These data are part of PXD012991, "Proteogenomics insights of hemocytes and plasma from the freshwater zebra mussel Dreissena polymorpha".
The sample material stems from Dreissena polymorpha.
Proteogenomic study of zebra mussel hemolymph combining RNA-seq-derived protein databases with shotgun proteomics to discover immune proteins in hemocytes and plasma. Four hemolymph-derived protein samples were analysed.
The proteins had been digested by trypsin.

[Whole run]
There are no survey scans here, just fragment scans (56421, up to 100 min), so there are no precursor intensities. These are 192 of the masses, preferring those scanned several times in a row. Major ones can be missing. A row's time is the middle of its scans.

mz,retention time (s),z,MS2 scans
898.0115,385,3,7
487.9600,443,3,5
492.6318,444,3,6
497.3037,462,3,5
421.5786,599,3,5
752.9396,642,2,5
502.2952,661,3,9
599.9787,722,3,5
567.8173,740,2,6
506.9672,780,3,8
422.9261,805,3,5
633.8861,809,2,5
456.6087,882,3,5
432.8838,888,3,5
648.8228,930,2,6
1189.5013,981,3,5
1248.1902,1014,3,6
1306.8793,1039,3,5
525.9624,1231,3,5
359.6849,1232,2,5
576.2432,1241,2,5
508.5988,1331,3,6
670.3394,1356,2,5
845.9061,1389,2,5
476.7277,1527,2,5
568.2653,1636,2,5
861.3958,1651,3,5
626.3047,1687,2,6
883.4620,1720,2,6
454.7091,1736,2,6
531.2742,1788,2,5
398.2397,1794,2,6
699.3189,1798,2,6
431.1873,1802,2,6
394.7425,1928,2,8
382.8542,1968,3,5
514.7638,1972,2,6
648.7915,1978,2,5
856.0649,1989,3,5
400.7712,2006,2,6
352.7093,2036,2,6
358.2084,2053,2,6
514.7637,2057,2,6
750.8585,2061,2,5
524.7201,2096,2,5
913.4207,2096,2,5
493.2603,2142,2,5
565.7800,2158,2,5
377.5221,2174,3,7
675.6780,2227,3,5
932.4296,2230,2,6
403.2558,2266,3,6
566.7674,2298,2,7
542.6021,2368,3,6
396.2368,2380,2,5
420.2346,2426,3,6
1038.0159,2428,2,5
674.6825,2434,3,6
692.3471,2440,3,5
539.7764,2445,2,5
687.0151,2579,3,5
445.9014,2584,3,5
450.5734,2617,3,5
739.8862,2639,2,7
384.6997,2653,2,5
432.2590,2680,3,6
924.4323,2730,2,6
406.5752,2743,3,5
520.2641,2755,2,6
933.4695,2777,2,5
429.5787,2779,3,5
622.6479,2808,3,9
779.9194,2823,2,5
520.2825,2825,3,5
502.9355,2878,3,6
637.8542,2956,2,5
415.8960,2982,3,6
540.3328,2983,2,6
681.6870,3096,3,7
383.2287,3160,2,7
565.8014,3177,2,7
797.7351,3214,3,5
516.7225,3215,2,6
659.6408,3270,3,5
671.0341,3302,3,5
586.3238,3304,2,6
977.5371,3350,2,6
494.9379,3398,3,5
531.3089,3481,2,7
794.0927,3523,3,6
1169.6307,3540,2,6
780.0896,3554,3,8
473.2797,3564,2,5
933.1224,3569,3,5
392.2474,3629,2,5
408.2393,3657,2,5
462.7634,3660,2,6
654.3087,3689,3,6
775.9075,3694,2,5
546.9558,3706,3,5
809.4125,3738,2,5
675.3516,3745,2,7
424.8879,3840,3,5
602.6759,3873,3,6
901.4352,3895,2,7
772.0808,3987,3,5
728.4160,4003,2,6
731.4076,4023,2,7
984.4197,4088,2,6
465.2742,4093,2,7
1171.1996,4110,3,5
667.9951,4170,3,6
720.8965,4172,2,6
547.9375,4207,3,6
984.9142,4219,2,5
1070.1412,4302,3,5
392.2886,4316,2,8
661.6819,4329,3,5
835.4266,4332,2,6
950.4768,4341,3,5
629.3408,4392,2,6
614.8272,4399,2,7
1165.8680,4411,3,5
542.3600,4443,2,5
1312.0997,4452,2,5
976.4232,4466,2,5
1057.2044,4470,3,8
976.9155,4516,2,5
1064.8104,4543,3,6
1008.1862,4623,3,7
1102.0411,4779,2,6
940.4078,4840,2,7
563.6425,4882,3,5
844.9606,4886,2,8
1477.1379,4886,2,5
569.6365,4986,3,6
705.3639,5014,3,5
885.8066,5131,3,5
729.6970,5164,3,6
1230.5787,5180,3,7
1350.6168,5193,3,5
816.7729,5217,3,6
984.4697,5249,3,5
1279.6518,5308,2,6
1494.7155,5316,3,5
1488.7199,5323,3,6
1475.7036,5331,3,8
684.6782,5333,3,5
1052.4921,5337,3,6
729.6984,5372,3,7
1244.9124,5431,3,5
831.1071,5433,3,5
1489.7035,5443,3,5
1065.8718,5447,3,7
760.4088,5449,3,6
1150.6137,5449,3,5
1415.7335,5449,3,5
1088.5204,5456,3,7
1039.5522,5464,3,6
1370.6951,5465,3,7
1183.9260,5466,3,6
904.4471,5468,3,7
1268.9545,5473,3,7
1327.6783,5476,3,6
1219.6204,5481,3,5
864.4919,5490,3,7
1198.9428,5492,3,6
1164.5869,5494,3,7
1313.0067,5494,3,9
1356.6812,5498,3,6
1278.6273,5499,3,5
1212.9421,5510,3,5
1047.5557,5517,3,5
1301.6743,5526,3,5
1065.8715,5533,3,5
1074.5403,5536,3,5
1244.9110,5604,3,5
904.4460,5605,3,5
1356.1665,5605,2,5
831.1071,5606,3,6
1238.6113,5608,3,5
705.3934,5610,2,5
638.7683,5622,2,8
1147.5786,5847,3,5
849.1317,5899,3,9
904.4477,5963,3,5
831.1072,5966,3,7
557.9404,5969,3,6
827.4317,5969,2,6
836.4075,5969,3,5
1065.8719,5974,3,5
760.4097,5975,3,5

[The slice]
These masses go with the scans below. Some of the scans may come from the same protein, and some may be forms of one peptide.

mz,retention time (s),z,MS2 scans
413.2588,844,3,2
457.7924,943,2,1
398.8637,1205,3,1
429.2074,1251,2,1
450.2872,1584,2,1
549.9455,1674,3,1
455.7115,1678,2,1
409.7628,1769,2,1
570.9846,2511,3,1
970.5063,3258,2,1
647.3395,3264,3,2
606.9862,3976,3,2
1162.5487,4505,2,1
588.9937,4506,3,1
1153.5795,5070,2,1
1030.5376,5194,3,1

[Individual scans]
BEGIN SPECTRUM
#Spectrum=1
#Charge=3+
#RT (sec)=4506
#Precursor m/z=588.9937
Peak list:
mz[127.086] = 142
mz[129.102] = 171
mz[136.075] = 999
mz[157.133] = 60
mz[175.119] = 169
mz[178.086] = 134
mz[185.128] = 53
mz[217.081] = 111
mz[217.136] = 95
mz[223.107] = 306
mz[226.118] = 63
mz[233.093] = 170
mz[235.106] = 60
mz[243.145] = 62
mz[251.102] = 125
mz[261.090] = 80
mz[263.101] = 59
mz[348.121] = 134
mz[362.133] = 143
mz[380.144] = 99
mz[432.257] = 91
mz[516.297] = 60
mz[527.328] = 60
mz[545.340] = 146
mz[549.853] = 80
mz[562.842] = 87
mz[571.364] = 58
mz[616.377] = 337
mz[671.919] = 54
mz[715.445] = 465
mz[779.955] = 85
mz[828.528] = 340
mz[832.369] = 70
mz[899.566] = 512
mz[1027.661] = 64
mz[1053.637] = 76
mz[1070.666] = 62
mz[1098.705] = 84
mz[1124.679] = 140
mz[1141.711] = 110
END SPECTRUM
Fragment annotation:
175.119 y1 +R
432.257 y3 +KE
545.340 y4 +L
616.377 y5 +A
715.445 y6 +V
828.528 y7 +I
899.566 y8 +A
1070.666 y9 +K[Carbamyl]
1141.711 y10 +A
251.102 b2 +YS
380.144 b3 +E
527.328 y4-H2O
1053.637 y9-NH3
1124.679 y10-NH3
562.842 y10-NH3(2+)
233.093 b2-H2O
362.133 b3-H2O
223.107 a2
157.133 internal IA-CO
185.128 internal IA
217.081 internal SE
243.145 internal AK[Carbamyl]
261.090 internal EM
348.121 internal SEM
136.075 imm(Y)
Proposed peptide: YSEMIAK[Carbamyl]AIVALKER
Estimated confidence: 0.85
Could also be: -

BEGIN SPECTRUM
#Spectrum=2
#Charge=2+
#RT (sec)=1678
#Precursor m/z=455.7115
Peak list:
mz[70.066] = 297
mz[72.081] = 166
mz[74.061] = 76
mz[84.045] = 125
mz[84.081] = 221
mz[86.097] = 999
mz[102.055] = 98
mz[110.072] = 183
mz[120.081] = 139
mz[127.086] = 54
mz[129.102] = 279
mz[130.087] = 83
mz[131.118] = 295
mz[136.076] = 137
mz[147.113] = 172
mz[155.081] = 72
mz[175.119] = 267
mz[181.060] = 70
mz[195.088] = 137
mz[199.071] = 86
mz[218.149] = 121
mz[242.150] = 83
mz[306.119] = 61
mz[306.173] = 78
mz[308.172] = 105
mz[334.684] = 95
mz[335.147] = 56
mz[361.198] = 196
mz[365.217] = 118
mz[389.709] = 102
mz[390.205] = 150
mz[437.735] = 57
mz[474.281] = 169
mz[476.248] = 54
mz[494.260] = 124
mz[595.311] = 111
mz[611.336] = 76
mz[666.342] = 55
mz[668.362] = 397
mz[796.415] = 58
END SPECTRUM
Fragment annotation:
147.113 y1 +K
218.149 y2 +A
365.217 y3 +F
494.260 y4 +E
595.311 y5 +T
666.342 y6 +A
129.102 y1-H2O
130.087 y1-NH3
476.248 y4-H2O
102.055 a1
74.061 imm(T)
84.045 imm(E-H2O)
84.081 imm(K-NH3)
120.081 imm(F)
Proposed peptide: EDATEFAK
Estimated confidence: 0.99
Could also be: -
Likely co-fragmented peptide: LQGHIWR (2+, m/z 455.26): y1 175.119, b2 242.150, y2 361.198, y3 474.281, y4 611.336, y5 668.362, y6 796.415

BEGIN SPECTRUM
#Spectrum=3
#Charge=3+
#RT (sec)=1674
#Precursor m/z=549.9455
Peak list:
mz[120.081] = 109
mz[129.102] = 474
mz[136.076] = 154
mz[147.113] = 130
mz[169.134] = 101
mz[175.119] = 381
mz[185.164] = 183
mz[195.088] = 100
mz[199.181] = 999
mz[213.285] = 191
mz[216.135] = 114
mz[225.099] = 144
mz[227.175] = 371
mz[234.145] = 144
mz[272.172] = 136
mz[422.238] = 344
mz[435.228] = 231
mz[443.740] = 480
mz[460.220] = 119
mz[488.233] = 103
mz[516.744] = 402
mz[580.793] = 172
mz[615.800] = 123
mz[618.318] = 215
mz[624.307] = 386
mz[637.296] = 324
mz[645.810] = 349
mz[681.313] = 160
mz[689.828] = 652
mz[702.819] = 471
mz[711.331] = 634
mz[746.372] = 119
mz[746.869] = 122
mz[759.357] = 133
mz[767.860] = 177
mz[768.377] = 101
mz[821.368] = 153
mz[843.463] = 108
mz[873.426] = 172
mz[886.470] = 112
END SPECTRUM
Fragment annotation:
175.119 y1 +R
272.172 y2 +P
488.233 y7(2+)
516.744 y8(2+) +G
580.793 y9(2+) +K
624.307 y10(2+) +S
689.828 y11(2+) +M
460.220 y11(3+)
746.372 y12(2+) +L
821.368 y6-NH3
615.800 y10-NH3(2+)
681.313 y11-NH3(2+)
129.102 a1
136.076 imm(Y)
746.869 y12(2+) M+1
Proposed peptide: [Carbamyl]-LLMSKGHSC[Carbamidomethyl]YRPR
Estimated confidence: 0.40
Could also be: LLMSK[Carbamyl]GHSC[Carbamidomethyl]YRPR 0.15

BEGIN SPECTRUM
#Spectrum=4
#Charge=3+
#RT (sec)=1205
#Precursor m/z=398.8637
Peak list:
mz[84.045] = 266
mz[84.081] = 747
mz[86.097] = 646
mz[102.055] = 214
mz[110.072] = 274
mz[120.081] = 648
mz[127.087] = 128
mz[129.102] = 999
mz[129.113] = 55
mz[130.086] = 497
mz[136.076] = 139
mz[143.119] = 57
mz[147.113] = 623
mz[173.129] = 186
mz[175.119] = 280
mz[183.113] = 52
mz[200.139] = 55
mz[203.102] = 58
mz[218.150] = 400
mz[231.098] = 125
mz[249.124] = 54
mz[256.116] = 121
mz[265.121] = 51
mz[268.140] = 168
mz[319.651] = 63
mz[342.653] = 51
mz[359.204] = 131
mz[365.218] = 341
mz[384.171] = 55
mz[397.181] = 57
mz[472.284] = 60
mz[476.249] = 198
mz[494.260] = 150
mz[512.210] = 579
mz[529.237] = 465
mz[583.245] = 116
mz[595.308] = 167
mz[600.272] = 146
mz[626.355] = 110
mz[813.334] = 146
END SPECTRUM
Against scan 2, this peptide measures about 284.16 Da heavier. The peaks in common include that scan's y1, y2, y3, y4 and y5.
Fragment annotation:
147.113 y1 +K
218.150 y2 +A
365.218 y3 +F
183.113 y3(2+)
494.260 y4 +E
595.308 y5 +T
529.237 b4
265.121 b4(2+)
600.272 b5 +A
129.102 y1-H2O
130.086 y1-NH3
200.139 y2-H2O
476.249 y4-H2O
268.140 b2-NH3
397.181 b3-NH3
512.210 b4-NH3
256.116 b4-H2O(2+)
583.245 b5-NH3
342.653 b6-NH3(2+)
813.334 b7-NH3
203.102 internal TE-CO
231.098 internal TE
84.045 imm(E-H2O)
84.081 imm(K-NH3)
102.055 imm(E)
120.081 imm(F)
129.113 imm(R)
Proposed peptide: QREDATEFAK
Estimated confidence: 0.99
Could also be: -

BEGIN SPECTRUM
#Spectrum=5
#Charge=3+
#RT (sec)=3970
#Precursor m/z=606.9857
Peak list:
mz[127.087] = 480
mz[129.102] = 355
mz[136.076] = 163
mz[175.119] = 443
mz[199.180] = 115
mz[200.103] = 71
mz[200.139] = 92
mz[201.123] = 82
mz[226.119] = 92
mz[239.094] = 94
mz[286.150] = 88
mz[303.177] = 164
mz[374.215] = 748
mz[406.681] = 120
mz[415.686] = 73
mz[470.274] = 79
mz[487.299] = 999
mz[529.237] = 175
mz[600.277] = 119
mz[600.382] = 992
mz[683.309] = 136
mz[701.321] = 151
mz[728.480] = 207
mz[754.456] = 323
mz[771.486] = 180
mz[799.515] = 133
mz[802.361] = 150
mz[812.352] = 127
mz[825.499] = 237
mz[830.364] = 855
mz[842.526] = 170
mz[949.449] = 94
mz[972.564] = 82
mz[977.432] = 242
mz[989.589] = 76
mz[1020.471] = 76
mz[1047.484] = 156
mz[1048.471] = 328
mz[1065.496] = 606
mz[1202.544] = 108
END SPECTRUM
Relative to scan 4, this peptide measures about 624.37 Da heavier. The peaks in common include scan 4's b4 and b5. Moved by the same mass: that scan's y1 to 771.486 (y6 here), y2 to 842.526 (y7 here), y3 to 989.589 (y8 here).
Fragment annotation:
175.119 y1 +R
303.177 y2 +Q
374.215 y3 +A
487.299 y4 +L
600.382 y5 +L
771.486 y6 +K[Carbamyl]
842.526 y7 +A
989.589 y8 +F
529.237 b4
600.277 b5 +A
701.321 b6 +T
830.364 b7 +E
415.686 b7(2+)
977.432 b8 +F
1048.471 b9 +A
286.150 y2-NH3
470.274 y4-NH3
754.456 y6-NH3
825.499 y7-NH3
972.564 y8-NH3
683.309 b6-H2O
812.352 b7-H2O
406.681 b7-H2O(2+)
1202.544 b10-NH3
1020.471 a9
200.103 internal AQ
Proposed peptide: QREDATEFAK[Carbamyl]LLAQR
Estimated confidence: 0.90
Could also be: -

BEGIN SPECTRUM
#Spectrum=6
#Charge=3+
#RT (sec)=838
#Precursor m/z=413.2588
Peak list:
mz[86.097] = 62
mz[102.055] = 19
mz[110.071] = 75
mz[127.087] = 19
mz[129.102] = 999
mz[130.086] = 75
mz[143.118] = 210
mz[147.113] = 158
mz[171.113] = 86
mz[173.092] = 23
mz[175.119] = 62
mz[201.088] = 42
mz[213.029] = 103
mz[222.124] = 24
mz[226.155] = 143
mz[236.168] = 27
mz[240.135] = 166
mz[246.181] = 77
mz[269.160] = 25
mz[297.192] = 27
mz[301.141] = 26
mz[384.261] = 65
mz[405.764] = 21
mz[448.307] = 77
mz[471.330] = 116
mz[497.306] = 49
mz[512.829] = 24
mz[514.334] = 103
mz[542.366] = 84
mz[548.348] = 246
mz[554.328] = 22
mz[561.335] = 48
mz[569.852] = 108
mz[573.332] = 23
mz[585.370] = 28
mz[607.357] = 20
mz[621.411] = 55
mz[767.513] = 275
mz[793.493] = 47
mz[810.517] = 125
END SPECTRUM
Fragment annotation:
147.113 y1 +K
246.181 y2 +V
471.330 y4 +PK
236.168 y4(2+)
542.366 y5 +A
767.513 y7 +PK
384.261 y7(2+)
448.307 y8(2+) +K
512.829 y9(2+) +E
548.348 y10(2+) +A
129.102 y1-H2O
130.086 y1-NH3
297.192 internal PKA
621.411 internal PKAPKV
102.055 imm(E)
Proposed peptide: [Carbamyl]-VAEKPKAPKVK
Estimated confidence: 0.50
Could also be: VAEKPK[Carbamyl]APKVK 0.20; VAEK[Carbamyl]PKAPKVK 0.10

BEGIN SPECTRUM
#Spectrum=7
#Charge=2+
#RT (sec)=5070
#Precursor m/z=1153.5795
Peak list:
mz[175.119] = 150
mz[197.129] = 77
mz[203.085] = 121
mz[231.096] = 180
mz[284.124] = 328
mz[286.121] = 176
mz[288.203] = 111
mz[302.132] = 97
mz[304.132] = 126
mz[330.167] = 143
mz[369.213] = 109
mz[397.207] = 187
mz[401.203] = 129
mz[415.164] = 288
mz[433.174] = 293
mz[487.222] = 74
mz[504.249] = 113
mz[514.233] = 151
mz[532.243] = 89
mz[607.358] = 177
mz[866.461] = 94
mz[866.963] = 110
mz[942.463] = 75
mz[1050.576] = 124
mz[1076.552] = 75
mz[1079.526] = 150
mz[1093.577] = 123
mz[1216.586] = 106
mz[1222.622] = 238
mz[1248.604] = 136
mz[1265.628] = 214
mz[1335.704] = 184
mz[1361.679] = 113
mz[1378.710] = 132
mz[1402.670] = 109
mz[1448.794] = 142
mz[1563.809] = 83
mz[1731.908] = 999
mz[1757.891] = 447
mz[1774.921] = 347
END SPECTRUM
Fragment annotation: nothing assigned
Proposed peptide: no confident match

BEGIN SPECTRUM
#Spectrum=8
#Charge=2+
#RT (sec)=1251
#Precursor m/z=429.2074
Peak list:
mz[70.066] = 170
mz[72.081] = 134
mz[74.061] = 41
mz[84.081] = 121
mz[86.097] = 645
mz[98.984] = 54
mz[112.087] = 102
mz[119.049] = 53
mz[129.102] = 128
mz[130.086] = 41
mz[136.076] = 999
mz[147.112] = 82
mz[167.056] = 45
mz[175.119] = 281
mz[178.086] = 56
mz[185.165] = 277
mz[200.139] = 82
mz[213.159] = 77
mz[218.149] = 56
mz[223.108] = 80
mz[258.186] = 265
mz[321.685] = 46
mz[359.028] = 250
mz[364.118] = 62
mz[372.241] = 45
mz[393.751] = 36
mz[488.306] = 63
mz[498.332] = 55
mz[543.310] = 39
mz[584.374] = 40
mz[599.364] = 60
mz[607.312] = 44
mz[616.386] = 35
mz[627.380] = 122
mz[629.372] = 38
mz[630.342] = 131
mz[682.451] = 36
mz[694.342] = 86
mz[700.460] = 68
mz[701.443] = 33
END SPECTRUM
Fragment annotation:
147.112 y1 +K
218.149 y2 +A
607.312 y5 +EM[Oxidation]I
694.342 y6 +S
129.102 y1-H2O
130.086 y1-NH3
200.139 y2-H2O
543.310 y5-CH4SO
630.342 y6-CH4SO
223.108 a2
364.118 internal SEM[Oxidation]
84.081 imm(K-NH3)
86.097 imm(L/I)
136.076 imm(Y)
Proposed peptide: YSEM[Oxidation]IAK
Estimated confidence: 0.99
Could also be: -

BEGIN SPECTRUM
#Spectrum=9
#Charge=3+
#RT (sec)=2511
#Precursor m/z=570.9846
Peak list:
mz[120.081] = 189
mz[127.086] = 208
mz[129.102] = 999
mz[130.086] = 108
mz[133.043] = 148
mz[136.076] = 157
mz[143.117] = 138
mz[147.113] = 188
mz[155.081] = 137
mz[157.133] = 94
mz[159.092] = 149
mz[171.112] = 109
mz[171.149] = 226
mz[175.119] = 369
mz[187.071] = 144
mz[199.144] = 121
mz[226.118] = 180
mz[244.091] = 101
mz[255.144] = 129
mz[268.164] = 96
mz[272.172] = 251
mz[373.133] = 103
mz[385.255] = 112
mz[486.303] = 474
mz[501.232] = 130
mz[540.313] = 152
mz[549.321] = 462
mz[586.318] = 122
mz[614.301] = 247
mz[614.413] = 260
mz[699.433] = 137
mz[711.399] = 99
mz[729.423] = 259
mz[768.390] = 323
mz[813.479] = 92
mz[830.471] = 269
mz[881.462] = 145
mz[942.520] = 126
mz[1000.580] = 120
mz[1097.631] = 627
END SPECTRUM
Fragment annotation:
175.119 y1 +R
272.172 y2 +P
385.255 y3 +I
486.303 y4 +T
729.423 y6 +DK
830.471 y7 +T
1000.580 y9 +GL
1097.631 y10 +P
549.321 y10(2+)
501.232 b5
768.390 b8 +IPG
881.462 b9 +L
255.144 y2-NH3
540.313 y10-H2O(2+)
127.086 internal PG-CO
143.117 internal GL-CO
155.081 internal PG
171.112 internal GL
187.071 internal GE
244.091 internal GEG
268.164 internal IPG
373.133 internal GEGE
Proposed peptide: KGEGEIPGLTDKTIPR
Estimated confidence: 0.99
Could also be: -

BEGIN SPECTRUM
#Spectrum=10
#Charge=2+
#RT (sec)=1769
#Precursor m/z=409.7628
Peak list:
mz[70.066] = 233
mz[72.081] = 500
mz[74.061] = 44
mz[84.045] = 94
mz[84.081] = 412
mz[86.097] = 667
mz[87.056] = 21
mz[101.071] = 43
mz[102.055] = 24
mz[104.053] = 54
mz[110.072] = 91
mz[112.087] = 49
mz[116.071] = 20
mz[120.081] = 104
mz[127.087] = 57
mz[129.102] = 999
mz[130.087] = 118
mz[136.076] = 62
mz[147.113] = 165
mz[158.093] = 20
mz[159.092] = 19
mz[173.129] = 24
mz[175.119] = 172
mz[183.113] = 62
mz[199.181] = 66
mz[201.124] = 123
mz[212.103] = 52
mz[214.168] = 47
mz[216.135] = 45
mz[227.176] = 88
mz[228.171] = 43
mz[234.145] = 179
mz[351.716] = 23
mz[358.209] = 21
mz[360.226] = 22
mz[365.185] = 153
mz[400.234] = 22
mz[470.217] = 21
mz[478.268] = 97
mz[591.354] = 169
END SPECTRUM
Fragment annotation:
147.113 y1 +K
234.145 y2 +S
365.185 y3 +M
478.268 y4 +L
591.354 y5 +L
360.226 y6(2+) +K
228.171 b2 +VK
129.102 y1-H2O
130.087 y1-NH3
216.135 y2-H2O
351.716 y6-NH3(2+)
199.181 internal LL-CO
227.176 internal LL
72.081 imm(V)
84.081 imm(K-NH3)
86.097 imm(L/I)
104.053 imm(M)
Proposed peptide: VKLLMSK
Estimated confidence: 0.99
Could also be: -

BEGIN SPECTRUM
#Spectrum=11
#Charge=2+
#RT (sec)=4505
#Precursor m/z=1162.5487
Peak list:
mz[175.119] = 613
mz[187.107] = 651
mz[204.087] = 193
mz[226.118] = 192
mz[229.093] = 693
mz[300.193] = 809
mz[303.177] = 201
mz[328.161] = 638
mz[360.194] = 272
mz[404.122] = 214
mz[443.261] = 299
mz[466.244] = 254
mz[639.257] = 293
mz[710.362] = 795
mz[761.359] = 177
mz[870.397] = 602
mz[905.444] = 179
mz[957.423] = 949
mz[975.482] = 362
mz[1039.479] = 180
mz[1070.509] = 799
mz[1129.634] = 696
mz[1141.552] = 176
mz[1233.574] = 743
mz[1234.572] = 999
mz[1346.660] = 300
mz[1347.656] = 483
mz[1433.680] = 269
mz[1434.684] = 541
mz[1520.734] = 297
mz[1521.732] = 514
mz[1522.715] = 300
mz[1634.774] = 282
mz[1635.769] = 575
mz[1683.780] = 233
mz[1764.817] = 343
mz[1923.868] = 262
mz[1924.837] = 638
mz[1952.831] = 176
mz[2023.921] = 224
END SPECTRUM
Fragment annotation: nothing assigned
Proposed peptide: none found

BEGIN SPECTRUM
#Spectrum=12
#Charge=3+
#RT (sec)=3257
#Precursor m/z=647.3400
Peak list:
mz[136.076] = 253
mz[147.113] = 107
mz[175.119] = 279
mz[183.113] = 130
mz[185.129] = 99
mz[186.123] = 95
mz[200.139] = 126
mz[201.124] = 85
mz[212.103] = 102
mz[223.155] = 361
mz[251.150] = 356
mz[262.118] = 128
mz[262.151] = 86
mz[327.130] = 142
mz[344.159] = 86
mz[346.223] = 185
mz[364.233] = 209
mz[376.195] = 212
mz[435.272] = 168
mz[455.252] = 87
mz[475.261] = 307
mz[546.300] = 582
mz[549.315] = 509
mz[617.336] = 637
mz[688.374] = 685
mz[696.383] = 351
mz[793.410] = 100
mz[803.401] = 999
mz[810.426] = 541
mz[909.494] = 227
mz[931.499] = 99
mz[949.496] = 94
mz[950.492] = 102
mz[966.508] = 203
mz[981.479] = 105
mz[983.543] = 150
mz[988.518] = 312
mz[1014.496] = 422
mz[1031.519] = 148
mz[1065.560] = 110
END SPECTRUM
Fragment annotation:
175.119 y1 +R
262.151 y2 +S
376.195 y3 +N
475.261 y4 +V
546.300 y5 +A
617.336 y6 +A
688.374 y7 +A
803.401 y8 +D
1031.519 y10 +GK[Carbamyl]
251.150 b2 +HI
364.233 b3 +L
435.272 b4 +A
549.315 b5 +N
696.383 b6 +F
810.426 b7 +N
909.494 b8 +V
455.252 b8(2+)
966.508 b9 +G
1014.496 y10-NH3
346.223 b3-H2O
949.496 b9-NH3
223.155 a2
185.129 internal LA
262.118 internal NF
344.159 internal GK[Carbamyl]D
950.492 b9-NH3 M+1
Proposed peptide: HILANFNVGK[Carbamyl]DAAAVNSR
Estimated confidence: 0.90
Could also be: -

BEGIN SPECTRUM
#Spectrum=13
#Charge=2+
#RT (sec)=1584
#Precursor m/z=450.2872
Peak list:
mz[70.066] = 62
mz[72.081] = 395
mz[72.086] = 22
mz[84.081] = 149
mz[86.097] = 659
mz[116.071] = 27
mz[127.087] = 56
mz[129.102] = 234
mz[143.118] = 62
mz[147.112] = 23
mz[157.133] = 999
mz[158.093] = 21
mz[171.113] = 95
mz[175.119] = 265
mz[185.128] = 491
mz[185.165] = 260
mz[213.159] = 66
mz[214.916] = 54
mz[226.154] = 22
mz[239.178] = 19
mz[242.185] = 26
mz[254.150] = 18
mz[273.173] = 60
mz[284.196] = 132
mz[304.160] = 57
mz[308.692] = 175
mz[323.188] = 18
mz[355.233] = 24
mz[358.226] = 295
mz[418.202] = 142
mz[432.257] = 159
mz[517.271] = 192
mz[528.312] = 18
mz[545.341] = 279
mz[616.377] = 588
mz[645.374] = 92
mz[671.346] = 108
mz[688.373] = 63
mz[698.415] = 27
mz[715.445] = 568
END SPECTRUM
Relative to scan 1, the neutral mass is about 865.40 Da lighter. The peaks in common include scan 1's y1, y3, y4, y5 and y6.
Fragment annotation:
175.119 y1 +R
304.160 y2 +E
432.257 y3 +K
545.341 y4 +L
273.173 y4(2+)
616.377 y5 +A
308.692 y5(2+)
715.445 y6 +V
358.226 y6(2+)
185.128 b2 +AI
284.196 b3 +V
355.233 b4 +A
158.093 y1-NH3
528.312 y4-NH3
698.415 y6-NH3
157.133 a2
143.118 internal VA-CO
171.113 internal VA
185.165 internal IV-CO
213.159 internal IV
242.185 internal LK
72.081 imm(V)
84.081 imm(K-NH3)
86.097 imm(L/I)
Proposed peptide: AIVALKER
Estimated confidence: 0.99
Could also be: -

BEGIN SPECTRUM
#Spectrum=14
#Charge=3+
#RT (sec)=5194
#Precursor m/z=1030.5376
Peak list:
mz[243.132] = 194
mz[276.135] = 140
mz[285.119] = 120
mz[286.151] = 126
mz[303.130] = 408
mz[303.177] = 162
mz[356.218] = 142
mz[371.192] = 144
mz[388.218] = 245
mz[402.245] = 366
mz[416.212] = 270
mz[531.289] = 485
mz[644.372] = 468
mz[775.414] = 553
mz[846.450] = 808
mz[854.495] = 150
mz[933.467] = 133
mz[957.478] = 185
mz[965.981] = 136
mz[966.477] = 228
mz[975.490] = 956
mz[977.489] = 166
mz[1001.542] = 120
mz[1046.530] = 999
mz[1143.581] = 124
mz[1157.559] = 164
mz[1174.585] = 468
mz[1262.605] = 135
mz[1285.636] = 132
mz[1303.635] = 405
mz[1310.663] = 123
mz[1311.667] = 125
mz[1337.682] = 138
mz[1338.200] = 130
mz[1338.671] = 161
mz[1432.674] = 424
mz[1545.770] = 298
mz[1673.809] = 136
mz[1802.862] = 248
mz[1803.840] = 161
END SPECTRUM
Fragment annotation:
303.177 y2 +QR
402.245 y3 +V
531.289 y4 +E
644.372 y5 +L
775.414 y6 +M
846.450 y7 +A
975.490 y8 +E
1046.530 y9 +A
1174.585 y10 +Q
1303.635 y11 +E
1432.674 y12 +E
1545.770 y13 +L
1673.809 y14 +Q
1802.862 y15 +E
965.981 y16(2+) +K
1143.581 y19(2+) +ELL
1337.682 y22(2+) +FQL
303.130 b3 +TSN
416.212 b4 +I
933.467 b8
286.151 y2-NH3
957.478 y8-H2O
1157.559 y10-NH3
1285.636 y11-H2O
285.119 b3-H2O
388.218 a4
243.132 internal LE
276.135 internal FQ
356.218 internal LEL
371.192 internal QLE
966.477 y16(2+) M+1
Proposed peptide: TSNIFQLELLKEQLEEQAEAMLEVQR
Estimated confidence: 0.99
Could also be: -

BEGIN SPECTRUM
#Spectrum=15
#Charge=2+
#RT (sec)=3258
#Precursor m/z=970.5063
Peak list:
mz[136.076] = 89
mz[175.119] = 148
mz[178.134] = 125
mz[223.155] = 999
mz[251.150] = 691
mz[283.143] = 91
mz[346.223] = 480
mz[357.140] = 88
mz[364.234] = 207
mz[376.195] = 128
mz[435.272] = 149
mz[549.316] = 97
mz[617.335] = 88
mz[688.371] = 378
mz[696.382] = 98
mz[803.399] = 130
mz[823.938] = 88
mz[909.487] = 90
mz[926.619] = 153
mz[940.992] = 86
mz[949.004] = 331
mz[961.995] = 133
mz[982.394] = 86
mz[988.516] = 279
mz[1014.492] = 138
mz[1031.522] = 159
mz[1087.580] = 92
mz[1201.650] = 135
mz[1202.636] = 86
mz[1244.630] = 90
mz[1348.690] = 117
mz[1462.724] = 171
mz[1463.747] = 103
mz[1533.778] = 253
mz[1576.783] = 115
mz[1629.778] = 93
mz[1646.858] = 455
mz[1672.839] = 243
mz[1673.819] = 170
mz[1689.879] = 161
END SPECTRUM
Same neutral mass as scan 12, in a different charge state and at about the same time. Shared peaks include scan 12's b6, b8, y1, y3, y6, y7, y8 and y10.
Fragment annotation:
175.119 y1 +R
376.195 y3 +NS
617.335 y6 +AAV
688.371 y7 +A
803.399 y8 +D
1031.522 y10 +GK[Carbamyl]
1244.630 y12 +NV
1576.783 y15 +ANF
1689.879 y16 +L
251.150 b2 +HI
364.234 b3 +L
435.272 b4 +A
549.316 b5 +N
696.382 b6 +F
909.487 b8 +NV
1014.492 y10-NH3
1672.839 y16-NH3
346.223 b3-H2O
223.155 a2
961.995 precursor-NH3(2+)
Proposed peptide: HILANFNVGK[Carbamyl]DAAAVNSR
Estimated confidence: 0.90
Could also be: -

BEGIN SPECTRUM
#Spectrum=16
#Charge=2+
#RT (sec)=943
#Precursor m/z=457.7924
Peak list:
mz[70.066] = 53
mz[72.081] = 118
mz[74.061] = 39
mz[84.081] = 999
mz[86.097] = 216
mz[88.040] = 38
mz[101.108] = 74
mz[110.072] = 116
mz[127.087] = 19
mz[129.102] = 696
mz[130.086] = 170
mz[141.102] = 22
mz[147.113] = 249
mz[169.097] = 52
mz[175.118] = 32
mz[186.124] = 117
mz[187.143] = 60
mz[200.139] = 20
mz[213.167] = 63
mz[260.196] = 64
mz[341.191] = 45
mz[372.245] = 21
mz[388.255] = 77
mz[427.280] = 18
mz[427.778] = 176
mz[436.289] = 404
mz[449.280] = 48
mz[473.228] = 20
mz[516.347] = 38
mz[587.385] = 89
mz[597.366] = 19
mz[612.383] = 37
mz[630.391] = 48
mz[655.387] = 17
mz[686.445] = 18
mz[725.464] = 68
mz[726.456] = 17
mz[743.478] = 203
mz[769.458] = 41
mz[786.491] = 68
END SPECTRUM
Fragment annotation: nothing assigned
Proposed peptide: no confident match

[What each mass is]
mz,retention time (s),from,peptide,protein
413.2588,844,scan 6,[Carbamyl]-VAEKPKAPKVK (only a guess),"H15 domain-containing protein (A0A9D4KCB9), if the peptide is right"
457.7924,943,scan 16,unlabelled,-
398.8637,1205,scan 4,QREDATEFAK,40S ribosomal protein S6 (A0A9D4KD07)
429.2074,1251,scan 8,YSEM[Oxidation]IAK,H15 domain-containing protein (A0A9D4KCB9)
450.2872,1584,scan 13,AIVALKER,H15 domain-containing protein (A0A9D4KCB9)
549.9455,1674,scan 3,[Carbamyl]-LLMSKGHSC[Carbamidomethyl]YRPR (only a guess),"40S ribosomal protein S6 (A0A9D4KD07), if the peptide is right"
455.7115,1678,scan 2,EDATEFAK,40S ribosomal protein S6 (A0A9D4KD07)
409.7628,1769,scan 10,VKLLMSK,40S ribosomal protein S6 (A0A9D4KD07)
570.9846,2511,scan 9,KGEGEIPGLTDKTIPR,40S ribosomal protein S6 (A0A9D4KD07)
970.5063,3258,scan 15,HILANFNVGK[Carbamyl]DAAAVNSR,H15 domain-containing protein (A0A9D4KCB9)
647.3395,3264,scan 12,HILANFNVGK[Carbamyl]DAAAVNSR,H15 domain-containing protein (A0A9D4KCB9)
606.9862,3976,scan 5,QREDATEFAK[Carbamyl]LLAQR,40S ribosomal protein S6 (A0A9D4KD07)
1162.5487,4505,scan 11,unlabelled,-
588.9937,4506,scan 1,YSEMIAK[Carbamyl]AIVALKER,H15 domain-containing protein (A0A9D4KCB9)
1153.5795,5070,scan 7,unlabelled,-
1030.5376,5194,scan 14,TSNIFQLELLKEQLEEQAEAMLEVQR,Leucine-rich repeat flightless-interacting protein 2 (A0A9D4FG58)

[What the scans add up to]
- Scans 1, 8, 12, 13 and 15: 4 peptides of H15 domain-containing protein (DPMN_110414, A0A9D4KCB9). These scans cover residues 28-42 and 53-70 of its 192 residues. Scan 6 may belong here too.
- Scans 2, 4, 5, 9 and 10: 5 peptides of 40S ribosomal protein S6 (DPMN_110450, A0A9D4KD07). These scans cover residues 73-79, 116-131 and 203-217 of its 247 residues. Scan 3 may belong here too.